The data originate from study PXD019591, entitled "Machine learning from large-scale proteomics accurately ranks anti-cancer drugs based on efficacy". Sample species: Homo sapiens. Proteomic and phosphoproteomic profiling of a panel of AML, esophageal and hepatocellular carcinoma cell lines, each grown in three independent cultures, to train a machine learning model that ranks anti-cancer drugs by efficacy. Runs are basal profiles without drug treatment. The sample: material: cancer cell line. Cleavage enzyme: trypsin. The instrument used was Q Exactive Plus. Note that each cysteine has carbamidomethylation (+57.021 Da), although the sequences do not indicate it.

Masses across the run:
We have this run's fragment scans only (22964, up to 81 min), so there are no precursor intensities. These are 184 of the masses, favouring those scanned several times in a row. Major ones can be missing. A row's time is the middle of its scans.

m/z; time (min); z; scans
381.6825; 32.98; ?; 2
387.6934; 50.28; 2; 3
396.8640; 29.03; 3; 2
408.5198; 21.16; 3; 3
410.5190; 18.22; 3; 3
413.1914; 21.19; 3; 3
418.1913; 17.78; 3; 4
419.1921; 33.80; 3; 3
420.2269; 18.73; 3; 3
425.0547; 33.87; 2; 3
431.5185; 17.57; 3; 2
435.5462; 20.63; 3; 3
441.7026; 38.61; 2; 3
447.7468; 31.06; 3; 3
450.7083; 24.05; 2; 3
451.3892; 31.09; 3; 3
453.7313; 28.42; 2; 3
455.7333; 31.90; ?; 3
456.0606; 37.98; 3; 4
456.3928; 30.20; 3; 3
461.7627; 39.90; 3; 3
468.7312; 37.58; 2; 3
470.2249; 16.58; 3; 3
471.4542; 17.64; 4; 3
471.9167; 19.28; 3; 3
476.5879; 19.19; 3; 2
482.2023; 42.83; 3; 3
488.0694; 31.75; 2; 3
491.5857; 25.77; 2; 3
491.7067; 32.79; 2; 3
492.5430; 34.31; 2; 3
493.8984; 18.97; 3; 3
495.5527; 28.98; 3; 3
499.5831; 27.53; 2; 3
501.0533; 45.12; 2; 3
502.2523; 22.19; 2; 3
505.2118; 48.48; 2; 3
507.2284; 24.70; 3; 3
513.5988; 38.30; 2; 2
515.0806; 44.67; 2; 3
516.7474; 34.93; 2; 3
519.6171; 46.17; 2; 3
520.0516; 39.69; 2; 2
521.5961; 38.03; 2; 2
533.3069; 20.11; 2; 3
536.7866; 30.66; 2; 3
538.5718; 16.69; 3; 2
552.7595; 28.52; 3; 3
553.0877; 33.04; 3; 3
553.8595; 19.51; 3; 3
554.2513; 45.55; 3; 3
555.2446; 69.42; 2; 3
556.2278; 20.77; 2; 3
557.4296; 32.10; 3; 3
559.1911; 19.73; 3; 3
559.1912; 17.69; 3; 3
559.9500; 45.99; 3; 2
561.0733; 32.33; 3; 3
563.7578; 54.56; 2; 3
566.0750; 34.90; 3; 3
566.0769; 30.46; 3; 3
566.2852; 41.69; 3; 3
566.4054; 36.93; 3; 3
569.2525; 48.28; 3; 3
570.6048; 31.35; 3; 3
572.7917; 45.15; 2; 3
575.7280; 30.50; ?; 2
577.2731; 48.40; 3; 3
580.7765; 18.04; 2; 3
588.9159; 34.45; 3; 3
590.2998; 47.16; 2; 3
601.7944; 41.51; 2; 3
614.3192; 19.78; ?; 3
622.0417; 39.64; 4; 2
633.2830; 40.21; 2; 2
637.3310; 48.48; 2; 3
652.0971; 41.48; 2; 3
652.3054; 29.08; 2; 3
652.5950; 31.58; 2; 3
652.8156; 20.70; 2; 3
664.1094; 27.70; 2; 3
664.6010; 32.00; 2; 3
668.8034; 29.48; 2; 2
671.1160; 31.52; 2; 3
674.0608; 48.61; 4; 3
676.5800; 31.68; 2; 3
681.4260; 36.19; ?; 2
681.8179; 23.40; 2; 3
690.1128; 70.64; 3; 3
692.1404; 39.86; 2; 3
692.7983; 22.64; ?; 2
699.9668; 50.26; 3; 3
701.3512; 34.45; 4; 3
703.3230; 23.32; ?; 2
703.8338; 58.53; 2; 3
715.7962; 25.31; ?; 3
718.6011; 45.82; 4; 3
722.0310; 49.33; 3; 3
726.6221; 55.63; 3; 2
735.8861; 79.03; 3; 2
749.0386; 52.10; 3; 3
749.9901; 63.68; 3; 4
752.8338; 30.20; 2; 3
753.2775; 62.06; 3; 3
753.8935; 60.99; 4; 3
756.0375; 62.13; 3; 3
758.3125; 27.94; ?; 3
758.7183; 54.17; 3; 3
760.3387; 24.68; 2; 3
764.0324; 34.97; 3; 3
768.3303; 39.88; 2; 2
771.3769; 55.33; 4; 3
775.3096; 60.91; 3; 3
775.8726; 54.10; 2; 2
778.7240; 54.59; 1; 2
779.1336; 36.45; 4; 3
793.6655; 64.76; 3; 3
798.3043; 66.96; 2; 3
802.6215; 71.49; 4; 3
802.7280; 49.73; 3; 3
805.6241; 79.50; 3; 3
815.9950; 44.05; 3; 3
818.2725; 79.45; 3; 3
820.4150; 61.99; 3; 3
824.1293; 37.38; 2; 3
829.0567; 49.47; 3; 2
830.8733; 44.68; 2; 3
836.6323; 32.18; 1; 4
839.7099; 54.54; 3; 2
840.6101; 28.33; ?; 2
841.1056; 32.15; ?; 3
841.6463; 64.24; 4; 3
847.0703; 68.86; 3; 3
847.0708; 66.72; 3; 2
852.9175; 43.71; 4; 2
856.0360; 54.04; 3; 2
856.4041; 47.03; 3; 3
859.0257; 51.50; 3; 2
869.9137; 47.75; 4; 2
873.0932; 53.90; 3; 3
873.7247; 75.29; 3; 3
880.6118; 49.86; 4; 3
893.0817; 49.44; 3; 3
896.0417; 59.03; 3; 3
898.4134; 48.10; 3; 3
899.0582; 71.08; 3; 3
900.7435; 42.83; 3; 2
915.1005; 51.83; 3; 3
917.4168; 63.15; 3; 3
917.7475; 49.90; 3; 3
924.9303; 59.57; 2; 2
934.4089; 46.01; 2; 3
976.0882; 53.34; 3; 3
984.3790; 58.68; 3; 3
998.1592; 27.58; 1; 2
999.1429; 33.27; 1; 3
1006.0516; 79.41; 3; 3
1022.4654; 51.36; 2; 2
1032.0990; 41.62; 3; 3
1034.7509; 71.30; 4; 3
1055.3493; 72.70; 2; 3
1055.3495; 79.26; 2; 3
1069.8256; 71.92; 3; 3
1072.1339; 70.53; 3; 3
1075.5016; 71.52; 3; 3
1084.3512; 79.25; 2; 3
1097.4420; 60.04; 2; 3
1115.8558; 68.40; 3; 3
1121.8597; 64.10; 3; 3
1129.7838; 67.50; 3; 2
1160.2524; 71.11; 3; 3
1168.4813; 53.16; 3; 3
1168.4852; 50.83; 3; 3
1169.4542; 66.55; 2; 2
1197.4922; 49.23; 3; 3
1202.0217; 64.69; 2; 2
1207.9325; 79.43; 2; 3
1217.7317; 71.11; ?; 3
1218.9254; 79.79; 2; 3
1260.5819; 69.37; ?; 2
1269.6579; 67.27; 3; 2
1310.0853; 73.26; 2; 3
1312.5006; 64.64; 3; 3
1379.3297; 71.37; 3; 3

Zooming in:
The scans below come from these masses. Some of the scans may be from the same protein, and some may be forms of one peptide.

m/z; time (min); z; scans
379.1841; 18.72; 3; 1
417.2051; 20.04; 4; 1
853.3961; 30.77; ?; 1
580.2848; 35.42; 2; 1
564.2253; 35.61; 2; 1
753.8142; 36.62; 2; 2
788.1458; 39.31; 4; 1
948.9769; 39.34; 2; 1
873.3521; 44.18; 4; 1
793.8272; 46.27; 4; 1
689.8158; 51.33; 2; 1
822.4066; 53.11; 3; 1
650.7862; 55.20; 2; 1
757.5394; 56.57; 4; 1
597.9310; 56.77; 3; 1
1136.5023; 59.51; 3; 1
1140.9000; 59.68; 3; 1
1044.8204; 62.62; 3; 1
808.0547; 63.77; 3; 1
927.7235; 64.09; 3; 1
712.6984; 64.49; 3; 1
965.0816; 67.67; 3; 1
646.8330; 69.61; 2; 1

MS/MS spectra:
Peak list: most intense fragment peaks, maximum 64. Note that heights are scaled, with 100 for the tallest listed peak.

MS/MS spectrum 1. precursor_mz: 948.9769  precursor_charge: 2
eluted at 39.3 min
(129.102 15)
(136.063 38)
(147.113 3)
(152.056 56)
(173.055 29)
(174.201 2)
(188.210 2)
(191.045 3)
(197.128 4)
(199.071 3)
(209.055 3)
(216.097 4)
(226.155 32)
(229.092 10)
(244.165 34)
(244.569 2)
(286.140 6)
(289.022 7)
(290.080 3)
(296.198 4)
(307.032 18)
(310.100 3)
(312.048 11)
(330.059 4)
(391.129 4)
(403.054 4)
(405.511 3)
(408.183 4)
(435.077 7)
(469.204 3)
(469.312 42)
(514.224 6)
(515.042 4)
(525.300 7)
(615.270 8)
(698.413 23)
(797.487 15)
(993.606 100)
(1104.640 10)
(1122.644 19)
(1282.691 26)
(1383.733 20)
Top candidate: [Carbamyl]-ELNNTCEPVVTQPKPK
Probability: 90%
Not ruled out: none found
Assigned peaks: 993.61 y9, 469.31 y4, 244.17 y2, 226.16 y2-H2O, 173.06 b1, 1282.69 y11, 698.41 y6, 1383.73 y12, 1122.64 y10, 129.10 y1-H2O, 797.49 y7, 1104.64 y10-H2O, 229.09 int NN, 615.27 b5, 525.30 int PVVTQ, 286.14 b2, 514.22 b4, 216.10 int NT, 197.13 int PV, 296.20 int PVV, 391.13 int TCE, 290.08 int CE, 147.11 y1

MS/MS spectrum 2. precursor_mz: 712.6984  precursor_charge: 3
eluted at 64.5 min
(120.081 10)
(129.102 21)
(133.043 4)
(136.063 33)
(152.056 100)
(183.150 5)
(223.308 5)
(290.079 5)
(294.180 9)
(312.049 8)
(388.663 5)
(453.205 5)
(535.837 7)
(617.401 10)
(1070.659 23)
Top candidate: S[Phospho]M[Oxidation]SVDLSHIPLKDPLLFK
Probability: 20%
Not ruled out: SM[Oxidation]SVDLS[Phospho]HIPLKDPLLFK (20%); SM[Oxidation]S[Phospho]VDLSHIPLKDPLLFK (20%)
Localization is not certain.
Assigned peaks for the leading candidate: 1070.66 y9, 129.10 y1-H2O, 120.08 imm. F, 617.40 y5, 294.18 y2, 535.84 y9^2+

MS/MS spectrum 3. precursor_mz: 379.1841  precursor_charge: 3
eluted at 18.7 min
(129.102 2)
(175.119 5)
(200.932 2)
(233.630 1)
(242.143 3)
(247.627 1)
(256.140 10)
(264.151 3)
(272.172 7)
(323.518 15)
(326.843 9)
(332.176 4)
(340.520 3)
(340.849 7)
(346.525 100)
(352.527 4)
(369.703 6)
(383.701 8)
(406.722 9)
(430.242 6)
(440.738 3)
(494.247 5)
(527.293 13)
Top candidate: S[Phospho]RERPSAPR
Probability: 99%
Not ruled out: none found
Assigned peaks: 346.53 prec-H3PO4^3+, 323.52 y8^3+, 527.29 y5, 256.14 b4-H3PO4^2+, 406.72 y7^2+, 383.70 b7-H3PO4^2+, 272.17 y2, 430.24 y4, 175.12 y1, 264.15 y5^2+

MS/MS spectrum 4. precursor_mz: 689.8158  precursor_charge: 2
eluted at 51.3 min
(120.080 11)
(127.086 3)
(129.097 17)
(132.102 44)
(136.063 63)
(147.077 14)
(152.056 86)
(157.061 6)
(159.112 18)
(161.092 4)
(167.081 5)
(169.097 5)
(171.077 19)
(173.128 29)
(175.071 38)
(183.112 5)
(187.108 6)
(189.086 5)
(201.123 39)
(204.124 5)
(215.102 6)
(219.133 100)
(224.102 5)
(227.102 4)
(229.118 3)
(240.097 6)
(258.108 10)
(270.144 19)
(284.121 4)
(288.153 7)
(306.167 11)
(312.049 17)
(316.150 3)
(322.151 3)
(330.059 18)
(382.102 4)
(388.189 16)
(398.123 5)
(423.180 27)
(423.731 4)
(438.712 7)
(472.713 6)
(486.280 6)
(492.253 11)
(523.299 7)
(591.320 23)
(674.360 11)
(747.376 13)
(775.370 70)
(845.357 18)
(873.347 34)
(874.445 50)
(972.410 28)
Top candidate: VDS[Phospho]PSHGLVTSSL
Probability: 98%
Not ruled out: none found
Assigned peaks: 219.13 y2, 775.37 b8-H3PO4, 874.45 b9-H3PO4, 132.10 y1, 201.12 y2-H2O, 175.07 int SS, 873.35 b8, 972.41 b9, 591.32 int PSHGLV, 171.08 int TS-H2O, 845.36 a8, 388.19 b8-H3PO4^2+, 147.08 int SS-CO, 306.17 y3, 492.25 int PSHGL, 288.15 y3-H2O, 157.06 int SS-H2O, 215.10 b2, 187.11 a2, 189.09 int TS, 382.10 b3, 284.12 b3-H3PO4, 161.09 int TS-CO, 322.15 int PSH

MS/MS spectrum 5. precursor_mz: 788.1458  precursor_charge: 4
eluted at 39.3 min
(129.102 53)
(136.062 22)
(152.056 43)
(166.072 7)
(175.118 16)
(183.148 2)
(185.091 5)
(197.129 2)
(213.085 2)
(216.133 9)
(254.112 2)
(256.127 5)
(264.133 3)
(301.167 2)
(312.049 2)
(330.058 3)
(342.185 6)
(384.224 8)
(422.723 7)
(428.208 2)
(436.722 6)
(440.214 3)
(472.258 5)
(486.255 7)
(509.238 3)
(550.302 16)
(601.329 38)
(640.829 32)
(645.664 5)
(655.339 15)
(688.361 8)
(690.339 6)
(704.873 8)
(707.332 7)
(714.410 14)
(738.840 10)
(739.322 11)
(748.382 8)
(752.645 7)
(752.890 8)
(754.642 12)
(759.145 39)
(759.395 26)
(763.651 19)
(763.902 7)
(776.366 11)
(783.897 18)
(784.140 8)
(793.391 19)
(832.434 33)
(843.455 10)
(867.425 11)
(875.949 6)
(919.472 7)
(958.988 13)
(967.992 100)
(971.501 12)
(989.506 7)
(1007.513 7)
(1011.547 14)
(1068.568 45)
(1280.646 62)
Top candidate: QGRPS[Phospho]PTSPVKPSSPASKPDGPAELPLTDR
Probability: 45%
Not ruled out: QGRPSPTS[Phospho]PVKPSSPASKPDGPAELPLTDR (45%); QGRPSPT[Phospho]SPVKPSSPASKPDGPAELPLTDR (10%)
Localization is not certain.
Assigned peaks for the leading candidate: 967.99 y19^2+, 1280.65 y12, 1068.57 y10, 601.33 y5, 832.43 y16^2+, 640.83 y12^2+, 763.65 prec-H3PO4^4+, 793.39 b8-H3PO4, 175.12 y1, 714.41 y6, 1011.55 y9, 958.99 y19-H2O^2+, 843.46 y7, 216.13 int SK, 748.38 y14^2+, 384.22 int PASK, 704.87 y13^2+, 688.36 y20^3+, 763.90 prec-H3PO4^4+ isotope, 919.47 y18^2+, 989.51 b10-H3PO4, 342.19 b3, 875.95 y17^2+, 256.13 int SPA, 185.09 int SP, 645.66 y19^3+, 440.21 int PSSPA, 197.13 int PV, 301.17 y5^2+, 213.09 int PD

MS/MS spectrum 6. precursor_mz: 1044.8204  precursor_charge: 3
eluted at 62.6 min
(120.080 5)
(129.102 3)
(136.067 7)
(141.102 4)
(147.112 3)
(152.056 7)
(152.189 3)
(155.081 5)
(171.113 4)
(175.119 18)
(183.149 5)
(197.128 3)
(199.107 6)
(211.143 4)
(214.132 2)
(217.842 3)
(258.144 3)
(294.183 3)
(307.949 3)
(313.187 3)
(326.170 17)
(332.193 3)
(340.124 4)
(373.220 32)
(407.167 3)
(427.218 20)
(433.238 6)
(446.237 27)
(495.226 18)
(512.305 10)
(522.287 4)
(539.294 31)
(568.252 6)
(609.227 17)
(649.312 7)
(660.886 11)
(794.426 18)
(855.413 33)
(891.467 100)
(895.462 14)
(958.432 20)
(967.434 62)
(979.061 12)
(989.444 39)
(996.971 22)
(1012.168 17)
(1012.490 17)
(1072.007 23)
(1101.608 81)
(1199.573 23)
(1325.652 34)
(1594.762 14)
Top candidate: TPLDLFAHFGPEPGDHSDPLPPSAPS[Phospho]PTR
Probability: 90%
Not ruled out: none found
Assigned peaks: 891.47 y9-H3PO4, 1101.61 y11-H3PO4, 967.43 b18^2+, 989.44 y9, 1325.65 b12, 855.41 y17-H3PO4^2+, 373.22 y3, 539.29 y5-H3PO4, 446.24 y9-H3PO4^2+, 1199.57 y11, 996.97 y20-H3PO4^2+, 427.22 b4, 958.43 b18-H2O^2+, 175.12 y1, 495.23 y9^2+, 794.43 y8-H3PO4, 1012.17 prec-H3PO4^3+, 326.17 int PLD, 609.23 int PGDHSD, 1594.76 b15, 895.46 b8, 199.11 b2, 120.08 imm. F, 183.15 int PL-CO, 155.08 int GP, 171.11 a2, 340.12 int DHS, 211.14 int PL, 522.29 b5-H2O, 294.18 b3-H2O, 407.17 int PGDH

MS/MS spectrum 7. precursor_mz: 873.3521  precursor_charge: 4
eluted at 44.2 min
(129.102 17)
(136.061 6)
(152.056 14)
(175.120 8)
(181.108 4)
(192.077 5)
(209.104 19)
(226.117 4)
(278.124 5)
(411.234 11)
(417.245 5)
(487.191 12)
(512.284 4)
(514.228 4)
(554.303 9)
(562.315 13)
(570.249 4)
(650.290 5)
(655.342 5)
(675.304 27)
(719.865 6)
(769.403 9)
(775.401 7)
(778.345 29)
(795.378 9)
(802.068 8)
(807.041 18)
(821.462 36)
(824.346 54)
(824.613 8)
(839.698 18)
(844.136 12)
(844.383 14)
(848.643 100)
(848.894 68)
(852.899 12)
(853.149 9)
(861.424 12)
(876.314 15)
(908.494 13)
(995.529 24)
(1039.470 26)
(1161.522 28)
Top candidate: AHS[Phospho]EKDQPPFGDS[Phospho]DDS[Phospho]VEADKSSPGIHLER
Probability: 95%
Not ruled out: none found
Assigned peaks: 821.46 y7, 778.35 b7-H3PO4, 995.53 y9, 209.10 b2, 876.31 b7, 844.38 y15-NH3^2+, 562.32 y10^2+, 908.49 y8, 861.42 y16-H3PO4^2+, 852.90 y15^2+, 487.19 b8^2+, 411.23 y7^2+, 554.30 y4, 769.40 y14^2+, 175.12 y1, 719.87 y13^2+, 655.34 y12^2+, 278.12 b3-H3PO4, 650.29 b6-H3PO4, 417.25 y3, 181.11 a2, 514.23 int PPFGD

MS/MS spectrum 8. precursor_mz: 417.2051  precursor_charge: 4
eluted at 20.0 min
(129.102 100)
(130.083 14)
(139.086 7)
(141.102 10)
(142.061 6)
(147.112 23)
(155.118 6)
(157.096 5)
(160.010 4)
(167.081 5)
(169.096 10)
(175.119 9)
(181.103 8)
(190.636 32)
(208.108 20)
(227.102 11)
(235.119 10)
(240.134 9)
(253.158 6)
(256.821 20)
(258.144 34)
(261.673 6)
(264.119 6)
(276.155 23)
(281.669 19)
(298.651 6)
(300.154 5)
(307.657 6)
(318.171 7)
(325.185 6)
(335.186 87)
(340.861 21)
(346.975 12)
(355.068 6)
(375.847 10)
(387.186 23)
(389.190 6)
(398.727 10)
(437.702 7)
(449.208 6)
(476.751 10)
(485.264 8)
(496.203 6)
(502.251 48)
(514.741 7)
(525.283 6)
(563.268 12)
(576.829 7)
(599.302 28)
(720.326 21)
Top candidate: KKPAPGPHSS[Phospho]PPEEK
Probability: 65%
Not ruled out: KKPAPGPHS[Phospho]SPPEEK (25%)
Localization is not certain.
Assigned peaks for the leading candidate: 129.10 b2^2+, 502.25 y4, 258.14 y2-H2O, 599.30 y5, 387.19 y3-H2O, 276.16 y2, 147.11 y1, 281.67 b6-NH3^2+, 227.10 int PE, 169.10 int PA, 235.12 int PH, 398.73 b8-NH3^2+, 141.10 int PA-CO, 485.26 b10-H3PO4^2+, 261.67 b5^2+, 253.16 b5-NH3^2+, 389.19 int PGPH, 300.15 y5^2+

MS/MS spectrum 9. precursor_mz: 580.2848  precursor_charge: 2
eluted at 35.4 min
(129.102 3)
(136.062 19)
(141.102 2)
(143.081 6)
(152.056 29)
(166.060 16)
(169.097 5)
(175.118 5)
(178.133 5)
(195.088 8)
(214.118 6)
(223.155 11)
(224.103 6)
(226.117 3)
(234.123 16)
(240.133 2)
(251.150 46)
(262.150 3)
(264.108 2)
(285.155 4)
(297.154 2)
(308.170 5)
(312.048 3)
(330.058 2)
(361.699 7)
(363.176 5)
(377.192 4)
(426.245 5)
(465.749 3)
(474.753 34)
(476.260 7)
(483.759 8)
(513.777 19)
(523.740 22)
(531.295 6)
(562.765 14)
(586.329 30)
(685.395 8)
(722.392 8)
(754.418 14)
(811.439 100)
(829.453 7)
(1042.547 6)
Top candidate: LHGS[Phospho]VPNLSR
Probability: 99%
Not ruled out: none found
Assigned peaks: 811.44 y8-H3PO4, 251.15 b2, 474.75 y9-H3PO4^2+, 586.33 y5, 523.74 y9^2+, 754.42 y7-H3PO4, 223.16 a2, 685.40 y6, 195.09 int HG, 476.26 b5-H3PO4, 531.30 prec-H3PO4^2+, 175.12 y1, 308.17 b3, 377.19 b4-H3PO4, 285.16 y5-NH3^2+, 262.15 y2

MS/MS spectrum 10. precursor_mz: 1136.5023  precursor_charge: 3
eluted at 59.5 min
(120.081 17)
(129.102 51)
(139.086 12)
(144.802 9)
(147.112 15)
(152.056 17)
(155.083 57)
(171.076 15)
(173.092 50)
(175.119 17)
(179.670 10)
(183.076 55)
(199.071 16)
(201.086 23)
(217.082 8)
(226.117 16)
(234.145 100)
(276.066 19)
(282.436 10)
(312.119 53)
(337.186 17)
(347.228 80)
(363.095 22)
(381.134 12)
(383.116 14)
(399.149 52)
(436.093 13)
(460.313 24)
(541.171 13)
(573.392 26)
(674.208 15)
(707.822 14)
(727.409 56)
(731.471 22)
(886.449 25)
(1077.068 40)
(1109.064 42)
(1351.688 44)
Top candidate: EAESCDCLQGFQLTHS[Phospho]LGGGTGSGM[Oxidation]GTLLISK
Probability: 45%
Not ruled out: EAESCDCLQGFQLT[Phospho]HSLGGGTGSGM[Oxidation]GTLLISK (40%)
Localization is not certain.
Assigned peaks for the leading candidate: 234.15 y2, 347.23 y3, 183.08 b2-H2O, 312.12 b3-H2O, 399.15 b4-H2O, 129.10 y1-H2O, 173.09 a2, 1351.69 y15, 1109.06 y23-H3PO4^2+, 573.39 y5, 886.45 y19-H3PO4^2+, 460.31 y4, 201.09 b2, 731.47 y7, 363.10 int SCD, 276.07 int CD, 120.08 imm. F, 199.07 int ES-H2O, 147.11 y1, 674.21 b6-H2O, 436.09 int CDC, 217.08 int ES

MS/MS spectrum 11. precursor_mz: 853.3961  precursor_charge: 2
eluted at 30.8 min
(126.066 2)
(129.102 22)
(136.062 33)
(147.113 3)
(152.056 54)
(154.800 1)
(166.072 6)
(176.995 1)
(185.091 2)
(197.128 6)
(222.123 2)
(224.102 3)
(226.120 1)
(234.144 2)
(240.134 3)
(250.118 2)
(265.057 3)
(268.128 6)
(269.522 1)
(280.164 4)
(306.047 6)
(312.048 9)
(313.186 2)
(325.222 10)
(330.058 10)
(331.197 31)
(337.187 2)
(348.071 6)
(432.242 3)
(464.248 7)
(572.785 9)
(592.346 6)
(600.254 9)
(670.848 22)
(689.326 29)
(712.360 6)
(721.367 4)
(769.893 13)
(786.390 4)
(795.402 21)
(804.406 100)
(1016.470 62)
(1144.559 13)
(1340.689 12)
Top candidate: S[Phospho]PTPVKPTEPCTPSK
Probability: 95%
Not ruled out: none found
Assigned peaks: 804.41 prec-H3PO4^2+, 1016.47 y9, 331.20 y3, 689.33 y6, 670.85 y12^2+, 129.10 y1-H2O, 1144.56 y10, 769.89 y14^2+, 1340.69 y12, 325.22 int PVK, 572.79 y10^2+, 464.25 b5-H3PO4, 268.13 b3-H3PO4, 592.35 b6-H3PO4, 197.13 int PV, 712.36 y13-H2O^2+, 721.37 y13^2+, 432.24 y4, 265.06 b2, 147.11 y1, 185.09 int PS, 234.14 y2, 313.19 y3-H2O

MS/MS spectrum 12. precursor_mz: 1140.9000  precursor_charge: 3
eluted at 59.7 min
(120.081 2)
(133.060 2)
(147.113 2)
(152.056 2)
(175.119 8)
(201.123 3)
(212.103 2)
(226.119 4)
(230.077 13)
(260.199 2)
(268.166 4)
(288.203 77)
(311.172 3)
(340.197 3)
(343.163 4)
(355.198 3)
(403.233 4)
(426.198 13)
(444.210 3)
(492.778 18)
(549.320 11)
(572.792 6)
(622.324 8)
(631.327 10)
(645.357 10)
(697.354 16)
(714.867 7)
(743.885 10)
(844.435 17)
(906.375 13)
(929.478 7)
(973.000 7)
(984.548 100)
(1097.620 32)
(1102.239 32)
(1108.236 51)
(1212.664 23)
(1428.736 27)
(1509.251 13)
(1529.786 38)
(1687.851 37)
Top candidate: EVSS[Phospho]RPSTPGLSVVSGISATSEDIPNKIEDLR
Probability: 30%
Not ruled out: EVS[Phospho]SRPSTPGLSVVSGISATSEDIPNKIEDLR (25%); EVSSRPST[Phospho]PGLSVVSGISATSEDIPNKIEDLR (15%); EVSSRPS[Phospho]TPGLSVVSGISATSEDIPNKIEDLR (10%)
Localization is not certain.
Assigned peaks for the leading candidate: 984.55 y8, 288.20 y2, 1108.24 prec-H3PO4^3+, 1529.79 y13, 1687.85 y15, 1097.62 y9, 1428.74 y12, 1212.66 y10, 492.78 y8^2+, 844.44 y15^2+, 697.35 int PNKIED, 906.38 b8-H2O, 549.32 y9^2+, 645.36 y5, 175.12 y1, 929.48 y17^2+, 973.00 y18^2+, 714.87 y12^2+, 403.23 y3, 268.17 int PGL, 343.16 int STPG, 340.20 int PNK, 355.20 int PGLS, 201.12 a2, 212.10 int PN

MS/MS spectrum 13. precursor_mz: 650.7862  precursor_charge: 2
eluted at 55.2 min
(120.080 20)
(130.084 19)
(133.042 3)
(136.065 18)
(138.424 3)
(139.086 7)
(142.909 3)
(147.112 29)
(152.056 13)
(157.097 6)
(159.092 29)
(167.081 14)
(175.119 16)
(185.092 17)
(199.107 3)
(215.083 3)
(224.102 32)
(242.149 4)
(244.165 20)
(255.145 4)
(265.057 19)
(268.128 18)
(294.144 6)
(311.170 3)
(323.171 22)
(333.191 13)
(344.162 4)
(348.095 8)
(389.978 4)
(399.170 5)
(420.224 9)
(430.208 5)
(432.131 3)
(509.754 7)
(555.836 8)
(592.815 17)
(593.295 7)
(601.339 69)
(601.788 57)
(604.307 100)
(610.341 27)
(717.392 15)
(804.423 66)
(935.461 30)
Top candidate: S[Phospho]PTMSLPSSWK
Probability: 90%
Not ruled out: SPT[Phospho]MSLPSSWK (10%)
Localization is not certain.
Assigned peaks for the leading candidate: 604.31 y5, 804.42 y7, 935.46 y8, 159.09 imm. W, 147.11 y1, 265.06 b2, 268.13 b3-H3PO4, 185.09 int PS, 717.39 y6, 167.08 b2-H3PO4, 333.19 y2, 420.22 y3, 348.10 b3-H2O, 509.75 y9-H2O^2+, 294.14 y5-NH3^2+, 157.10 int PS-CO, 399.17 b4-H3PO4, 199.11 int PT

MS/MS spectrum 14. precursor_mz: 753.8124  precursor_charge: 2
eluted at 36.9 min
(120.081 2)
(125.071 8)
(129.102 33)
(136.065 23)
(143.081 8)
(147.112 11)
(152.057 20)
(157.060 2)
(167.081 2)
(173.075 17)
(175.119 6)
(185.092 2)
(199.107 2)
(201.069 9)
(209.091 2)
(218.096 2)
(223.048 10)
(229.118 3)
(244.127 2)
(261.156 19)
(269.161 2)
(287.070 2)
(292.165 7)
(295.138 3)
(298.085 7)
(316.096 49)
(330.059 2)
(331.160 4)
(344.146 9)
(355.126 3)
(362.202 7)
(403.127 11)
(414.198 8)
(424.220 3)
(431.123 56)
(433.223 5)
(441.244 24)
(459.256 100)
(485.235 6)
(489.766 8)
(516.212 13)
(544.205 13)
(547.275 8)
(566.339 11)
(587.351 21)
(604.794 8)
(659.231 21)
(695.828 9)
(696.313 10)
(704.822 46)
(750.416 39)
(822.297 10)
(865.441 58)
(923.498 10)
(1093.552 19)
Top candidate: S[Phospho]MDDIDYKPTNK
Probability: 99%
Not ruled out: none found
Assigned peaks: 459.26 y4, 865.44 y7, 431.12 b4-H3PO4, 316.10 b3-H3PO4, 704.82 prec-H3PO4^2+, 750.42 y6, 129.10 y1-H2O, 441.24 y4-H2O, 659.23 b6-H3PO4, 587.35 y5, 1093.55 y9, 261.16 y2, 544.21 b5-H3PO4, 147.11 y1, 822.30 b7-H3PO4, 201.07 b2-H3PO4, 344.15 int DDI, 547.28 y9^2+, 489.77 y8^2+, 604.79 y10^2+, 292.17 int YK, 362.20 y3, 433.22 y7^2+, 229.12 int DI, 424.22 y7-H2O^2+, 199.11 int PT, 244.13 y2-NH3

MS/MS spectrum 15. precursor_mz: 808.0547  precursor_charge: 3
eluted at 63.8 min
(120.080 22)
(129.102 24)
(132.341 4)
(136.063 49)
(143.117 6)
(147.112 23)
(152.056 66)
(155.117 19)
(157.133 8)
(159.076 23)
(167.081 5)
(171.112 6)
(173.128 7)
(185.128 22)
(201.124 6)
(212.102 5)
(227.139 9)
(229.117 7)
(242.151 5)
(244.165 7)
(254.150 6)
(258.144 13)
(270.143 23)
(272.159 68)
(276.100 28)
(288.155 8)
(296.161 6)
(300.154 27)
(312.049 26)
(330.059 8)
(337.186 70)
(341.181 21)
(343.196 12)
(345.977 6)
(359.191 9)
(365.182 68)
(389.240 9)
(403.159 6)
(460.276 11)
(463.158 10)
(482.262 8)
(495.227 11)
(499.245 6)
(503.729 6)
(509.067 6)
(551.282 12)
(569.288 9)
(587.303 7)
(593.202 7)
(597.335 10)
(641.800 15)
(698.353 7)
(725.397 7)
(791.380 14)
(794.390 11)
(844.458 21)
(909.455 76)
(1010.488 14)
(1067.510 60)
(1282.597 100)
Top candidate: TGIASSILDAISQGSES[Phospho]QHALEK
Probability: 55%
Not ruled out: TGIASSILDAISQGS[Phospho]ESQHALEK (45%)
Localization is not certain.
Assigned peaks for the leading candidate: 1282.60 y12-H3PO4, 272.16 b3, 1067.51 y10-H3PO4, 300.15 int LDA, 129.10 y1-H2O, 270.14 int SSI-H2O, 159.08 b2, 147.11 y1, 641.80 y12-H3PO4^2+, 791.38 y15-H3PO4^2+, 1010.49 y9-H3PO4, 258.14 y2-H2O, 343.20 b4, 460.28 y4, 597.34 y5, 359.19 int IASS, 389.24 y3, 288.16 int SSI, 244.17 a3, 725.40 y6, 254.15 b3-H2O, 499.25 b6-H2O, 242.15 int GIA

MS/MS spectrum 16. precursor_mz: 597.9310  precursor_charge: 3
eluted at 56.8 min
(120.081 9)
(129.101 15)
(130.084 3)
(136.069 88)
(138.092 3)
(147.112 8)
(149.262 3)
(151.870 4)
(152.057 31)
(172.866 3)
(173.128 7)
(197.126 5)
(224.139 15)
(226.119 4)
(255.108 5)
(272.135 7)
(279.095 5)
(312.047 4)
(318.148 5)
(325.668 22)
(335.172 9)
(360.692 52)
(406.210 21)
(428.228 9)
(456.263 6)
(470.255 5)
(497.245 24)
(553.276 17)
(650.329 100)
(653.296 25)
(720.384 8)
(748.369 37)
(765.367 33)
Top candidate: DRPQSS[Phospho]IYDPFAGMK
Probability: 50%
Not ruled out: DRPQS[Phospho]SIYDPFAGMK (35%); DRPQSSIY[Phospho]DPFAGMK (10%)
Localization is not certain.
Assigned peaks for the leading candidate: 650.33 y6, 765.37 y7, 653.30 b6-H3PO4, 497.25 b4, 325.67 y6^2+, 406.21 y4, 553.28 y5, 129.10 y1-H2O, 335.17 y3, 120.08 imm. F, 147.11 y1, 272.14 b2, 318.15 y3-NH3, 279.10 int YD, 255.11 b2-NH3, 226.12 int PQ

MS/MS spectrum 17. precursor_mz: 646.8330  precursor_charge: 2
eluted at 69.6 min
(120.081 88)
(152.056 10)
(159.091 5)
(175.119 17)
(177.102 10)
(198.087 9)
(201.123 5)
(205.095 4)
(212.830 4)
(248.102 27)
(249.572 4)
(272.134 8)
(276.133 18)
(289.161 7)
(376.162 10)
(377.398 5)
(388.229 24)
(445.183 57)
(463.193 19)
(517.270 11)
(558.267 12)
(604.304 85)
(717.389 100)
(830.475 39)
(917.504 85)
Top candidate: [Carbamyl]-GFQSLLSEVNR
Probability: 90%
Not ruled out: none found
Assigned peaks: 717.39 y6, 120.08 imm. F, 604.30 y5, 917.50 y8, 445.18 b4-H2O, 830.48 y7, 248.10 b2, 388.23 y3, 463.19 b4, 276.13 int FQ, 175.12 y1, 558.27 b5-H2O, 517.27 y4, 376.16 b3, 272.13 y2-NH3, 289.16 y2, 201.12 int SL

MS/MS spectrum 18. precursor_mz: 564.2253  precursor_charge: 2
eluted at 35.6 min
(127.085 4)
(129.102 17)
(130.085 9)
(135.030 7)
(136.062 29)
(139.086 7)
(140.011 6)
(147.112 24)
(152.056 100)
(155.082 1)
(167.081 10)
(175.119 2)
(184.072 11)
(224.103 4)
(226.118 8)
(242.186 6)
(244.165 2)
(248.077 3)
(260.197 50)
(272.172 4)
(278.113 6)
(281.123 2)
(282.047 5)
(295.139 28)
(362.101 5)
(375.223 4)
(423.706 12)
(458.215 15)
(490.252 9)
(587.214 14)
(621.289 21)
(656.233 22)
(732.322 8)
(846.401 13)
Top candidate: GGS[Phospho]PQMDDIK
Probability: 99%
Not ruled out: none found
Assigned peaks: 260.20 y2, 147.11 y1, 621.29 y5, 129.10 y1-H2O, 458.22 y8-H3PO4^2+, 587.21 int PQMDD, 846.40 y7, 423.71 y7^2+, 184.07 b3-H3PO4, 130.09 y1-NH3, 490.25 y4, 732.32 y6-NH3, 242.19 y2-H2O, 362.10 int MDD, 282.05 b3, 375.22 y3, 281.12 b4-H3PO4

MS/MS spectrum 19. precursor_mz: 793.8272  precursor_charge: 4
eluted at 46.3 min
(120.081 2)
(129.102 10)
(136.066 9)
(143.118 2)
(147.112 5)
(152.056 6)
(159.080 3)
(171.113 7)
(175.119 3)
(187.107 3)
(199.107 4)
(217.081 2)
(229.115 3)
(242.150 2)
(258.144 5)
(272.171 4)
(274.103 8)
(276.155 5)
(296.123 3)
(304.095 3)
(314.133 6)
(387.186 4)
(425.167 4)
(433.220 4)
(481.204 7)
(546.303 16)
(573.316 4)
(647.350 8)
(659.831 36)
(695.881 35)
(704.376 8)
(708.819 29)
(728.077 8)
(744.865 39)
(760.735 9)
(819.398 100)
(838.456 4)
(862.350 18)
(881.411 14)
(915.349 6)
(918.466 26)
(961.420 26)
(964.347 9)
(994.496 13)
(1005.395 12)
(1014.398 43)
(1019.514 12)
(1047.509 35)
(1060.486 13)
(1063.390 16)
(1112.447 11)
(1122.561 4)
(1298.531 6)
Top candidate: REFITGDVEPTDAESEWHS[Phospho]ENEEEEK
Probability: 85%
Not ruled out: REFITGDVEPTDAES[Phospho]EWHSENEEEEK (5%)
Localization is not certain.
Assigned peaks for the leading candidate: 819.40 b7, 1014.40 y17-H3PO4^2+, 1047.51 b9, 918.47 b8, 1063.39 y17^2+, 546.30 b4, 1019.51 a9, 1112.45 y9-H3PO4, 129.10 y1-H2O, 964.35 y15^2+, 704.38 b6, 647.35 b5, 274.10 int TGD, 171.11 int PT-CO, 915.35 y15-H3PO4^2+, 314.13 int PTD, 1298.53 y10-H3PO4, 258.14 y2-H2O, 276.16 y2, 147.11 y1, 387.19 y3-H2O, 199.11 int PT, 433.22 b3, 296.12 int PTD-H2O, 120.08 imm. F, 217.08 int TD

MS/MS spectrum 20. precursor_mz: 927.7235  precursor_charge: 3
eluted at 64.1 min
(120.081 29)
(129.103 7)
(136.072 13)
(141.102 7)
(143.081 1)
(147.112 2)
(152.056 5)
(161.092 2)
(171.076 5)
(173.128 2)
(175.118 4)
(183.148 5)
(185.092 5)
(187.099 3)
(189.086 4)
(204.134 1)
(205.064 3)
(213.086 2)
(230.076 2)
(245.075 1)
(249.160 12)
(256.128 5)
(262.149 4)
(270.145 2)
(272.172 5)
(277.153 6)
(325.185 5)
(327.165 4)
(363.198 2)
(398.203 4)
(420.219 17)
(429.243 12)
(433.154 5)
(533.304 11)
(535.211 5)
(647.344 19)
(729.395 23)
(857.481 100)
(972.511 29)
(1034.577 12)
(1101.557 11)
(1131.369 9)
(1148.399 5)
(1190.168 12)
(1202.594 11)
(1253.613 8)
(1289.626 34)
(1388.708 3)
Top candidate: LYNDDS[Phospho]DNDNFVSTEDPLNLGTSR
Probability: 98%
Not ruled out: none found
Assigned peaks: 857.48 y8, 1289.63 y12, 972.51 y9, 120.08 imm. F, 647.34 y6, 420.22 y4, 429.24 y8^2+, 249.16 a2, 1202.59 y11, 533.30 y5, 1101.56 y10, 277.15 b2, 171.08 int ST-H2O, 325.19 int PLN, 1148.40 b10-H3PO4, 185.09 int DP-CO, 433.15 int STED, 175.12 y1, 189.09 int ST, 262.15 y2, 1388.71 y13, 363.20 y3, 230.08 int ND, 213.09 int DP, 161.09 int ST-CO, 245.08 int ED

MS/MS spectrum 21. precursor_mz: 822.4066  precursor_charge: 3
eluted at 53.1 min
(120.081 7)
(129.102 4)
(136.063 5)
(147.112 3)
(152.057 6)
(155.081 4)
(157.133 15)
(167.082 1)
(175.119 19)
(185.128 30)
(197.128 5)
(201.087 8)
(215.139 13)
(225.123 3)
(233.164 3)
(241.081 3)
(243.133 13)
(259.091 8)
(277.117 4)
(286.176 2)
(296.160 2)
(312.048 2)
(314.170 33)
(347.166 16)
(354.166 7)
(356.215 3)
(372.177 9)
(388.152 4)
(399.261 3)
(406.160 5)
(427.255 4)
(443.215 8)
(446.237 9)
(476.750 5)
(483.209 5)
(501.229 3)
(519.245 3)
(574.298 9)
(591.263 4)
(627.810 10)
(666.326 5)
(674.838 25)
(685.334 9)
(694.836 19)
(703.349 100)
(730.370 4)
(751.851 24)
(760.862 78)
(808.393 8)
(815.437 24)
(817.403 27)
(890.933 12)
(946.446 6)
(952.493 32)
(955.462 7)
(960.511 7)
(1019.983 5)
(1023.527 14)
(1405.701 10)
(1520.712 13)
Top candidate: unidentified

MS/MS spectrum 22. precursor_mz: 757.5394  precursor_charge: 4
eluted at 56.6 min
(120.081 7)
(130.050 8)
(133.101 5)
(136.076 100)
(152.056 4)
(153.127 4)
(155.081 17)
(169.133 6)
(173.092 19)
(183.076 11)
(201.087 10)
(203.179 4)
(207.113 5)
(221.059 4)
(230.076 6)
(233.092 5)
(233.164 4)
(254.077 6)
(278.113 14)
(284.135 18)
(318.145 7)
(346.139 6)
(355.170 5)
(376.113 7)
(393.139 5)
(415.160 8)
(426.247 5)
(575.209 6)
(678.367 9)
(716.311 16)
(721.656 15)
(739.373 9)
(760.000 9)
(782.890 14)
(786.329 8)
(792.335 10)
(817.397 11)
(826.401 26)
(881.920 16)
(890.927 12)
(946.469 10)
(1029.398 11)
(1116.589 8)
Top candidate: unknown

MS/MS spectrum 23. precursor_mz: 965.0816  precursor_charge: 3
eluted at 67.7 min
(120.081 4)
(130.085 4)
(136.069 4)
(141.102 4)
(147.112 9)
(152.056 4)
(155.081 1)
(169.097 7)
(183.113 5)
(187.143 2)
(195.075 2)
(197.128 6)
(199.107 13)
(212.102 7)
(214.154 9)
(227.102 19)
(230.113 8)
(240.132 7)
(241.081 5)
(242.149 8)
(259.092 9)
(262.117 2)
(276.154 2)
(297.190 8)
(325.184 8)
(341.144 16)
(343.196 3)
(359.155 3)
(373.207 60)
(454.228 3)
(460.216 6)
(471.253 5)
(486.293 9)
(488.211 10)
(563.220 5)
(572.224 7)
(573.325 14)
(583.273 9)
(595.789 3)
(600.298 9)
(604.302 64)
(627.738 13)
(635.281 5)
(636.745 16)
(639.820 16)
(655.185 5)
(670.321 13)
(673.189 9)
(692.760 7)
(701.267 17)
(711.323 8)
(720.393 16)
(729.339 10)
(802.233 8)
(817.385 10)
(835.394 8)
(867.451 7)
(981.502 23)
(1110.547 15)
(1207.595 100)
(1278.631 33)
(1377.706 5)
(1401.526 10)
Top candidate: no confident match

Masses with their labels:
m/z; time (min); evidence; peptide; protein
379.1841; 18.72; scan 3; S[Phospho]RERPSAPR; NKAP
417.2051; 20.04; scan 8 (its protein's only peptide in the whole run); KKPAPGPHSS[Phospho]PPEEK (site uncertain); SIN3B (rests on one peptide)
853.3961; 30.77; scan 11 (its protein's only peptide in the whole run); S[Phospho]PTPVKPTEPCTPSK; BCORL1 (rests on one peptide)
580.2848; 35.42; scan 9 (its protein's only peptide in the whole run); LHGS[Phospho]VPNLSR; OSBPL7 (rests on one peptide)
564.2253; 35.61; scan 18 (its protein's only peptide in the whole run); GGS[Phospho]PQMDDIK; EIF2B5 (rests on one peptide)
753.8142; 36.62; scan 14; S[Phospho]MDDIDYKPTNK; DENND1B
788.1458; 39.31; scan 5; QGRPS[Phospho]PTSPVKPSSPASKPDGPAELPLTDR (site uncertain); RAPGEF1
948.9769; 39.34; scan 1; [Carbamyl]-ELNNTCEPVVTQPKPK; HSPH1
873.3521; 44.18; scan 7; AHS[Phospho]EKDQPPFGDS[Phospho]DDS[Phospho]VEADKSSPGIHLER; MDC1
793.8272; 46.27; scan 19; REFITGDVEPTDAESEWHS[Phospho]ENEEEEK (site uncertain); NAP1L4
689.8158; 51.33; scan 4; VDS[Phospho]PSHGLVTSSL; DAXX
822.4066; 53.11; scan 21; no label; -
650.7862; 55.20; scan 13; S[Phospho]PTMSLPSSWK (site uncertain); SYNPO (or a close relative)
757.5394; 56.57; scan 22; no label; -
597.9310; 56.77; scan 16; DRPQSS[Phospho]IYDPFAGMK (site uncertain); PIK3AP1
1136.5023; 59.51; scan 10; EAESCDCLQGFQLTHS[Phospho]LGGGTGSGM[Oxidation]GTLLISK (site uncertain); TUBB (or a close relative)
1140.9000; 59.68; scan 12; EVSS[Phospho]RPSTPGLSVVSGISATSEDIPNKIEDLR (site uncertain); GAPVD1
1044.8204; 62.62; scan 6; TPLDLFAHFGPEPGDHSDPLPPSAPS[Phospho]PTR; ZNF687
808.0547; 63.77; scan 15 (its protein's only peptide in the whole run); TGIASSILDAISQGSES[Phospho]QHALEK (site uncertain); RAVER2 (rests on one peptide)
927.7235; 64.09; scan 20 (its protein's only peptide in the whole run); LYNDDS[Phospho]DNDNFVSTEDPLNLGTSR; BRWD3 (rests on one peptide)
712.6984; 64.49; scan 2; S[Phospho]M[Oxidation]SVDLSHIPLKDPLLFK (only a guess); BLTP3B, if the peptide is right
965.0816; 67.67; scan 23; no label; -
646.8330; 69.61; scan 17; [Carbamyl]-GFQSLLSEVNR; SERPINB8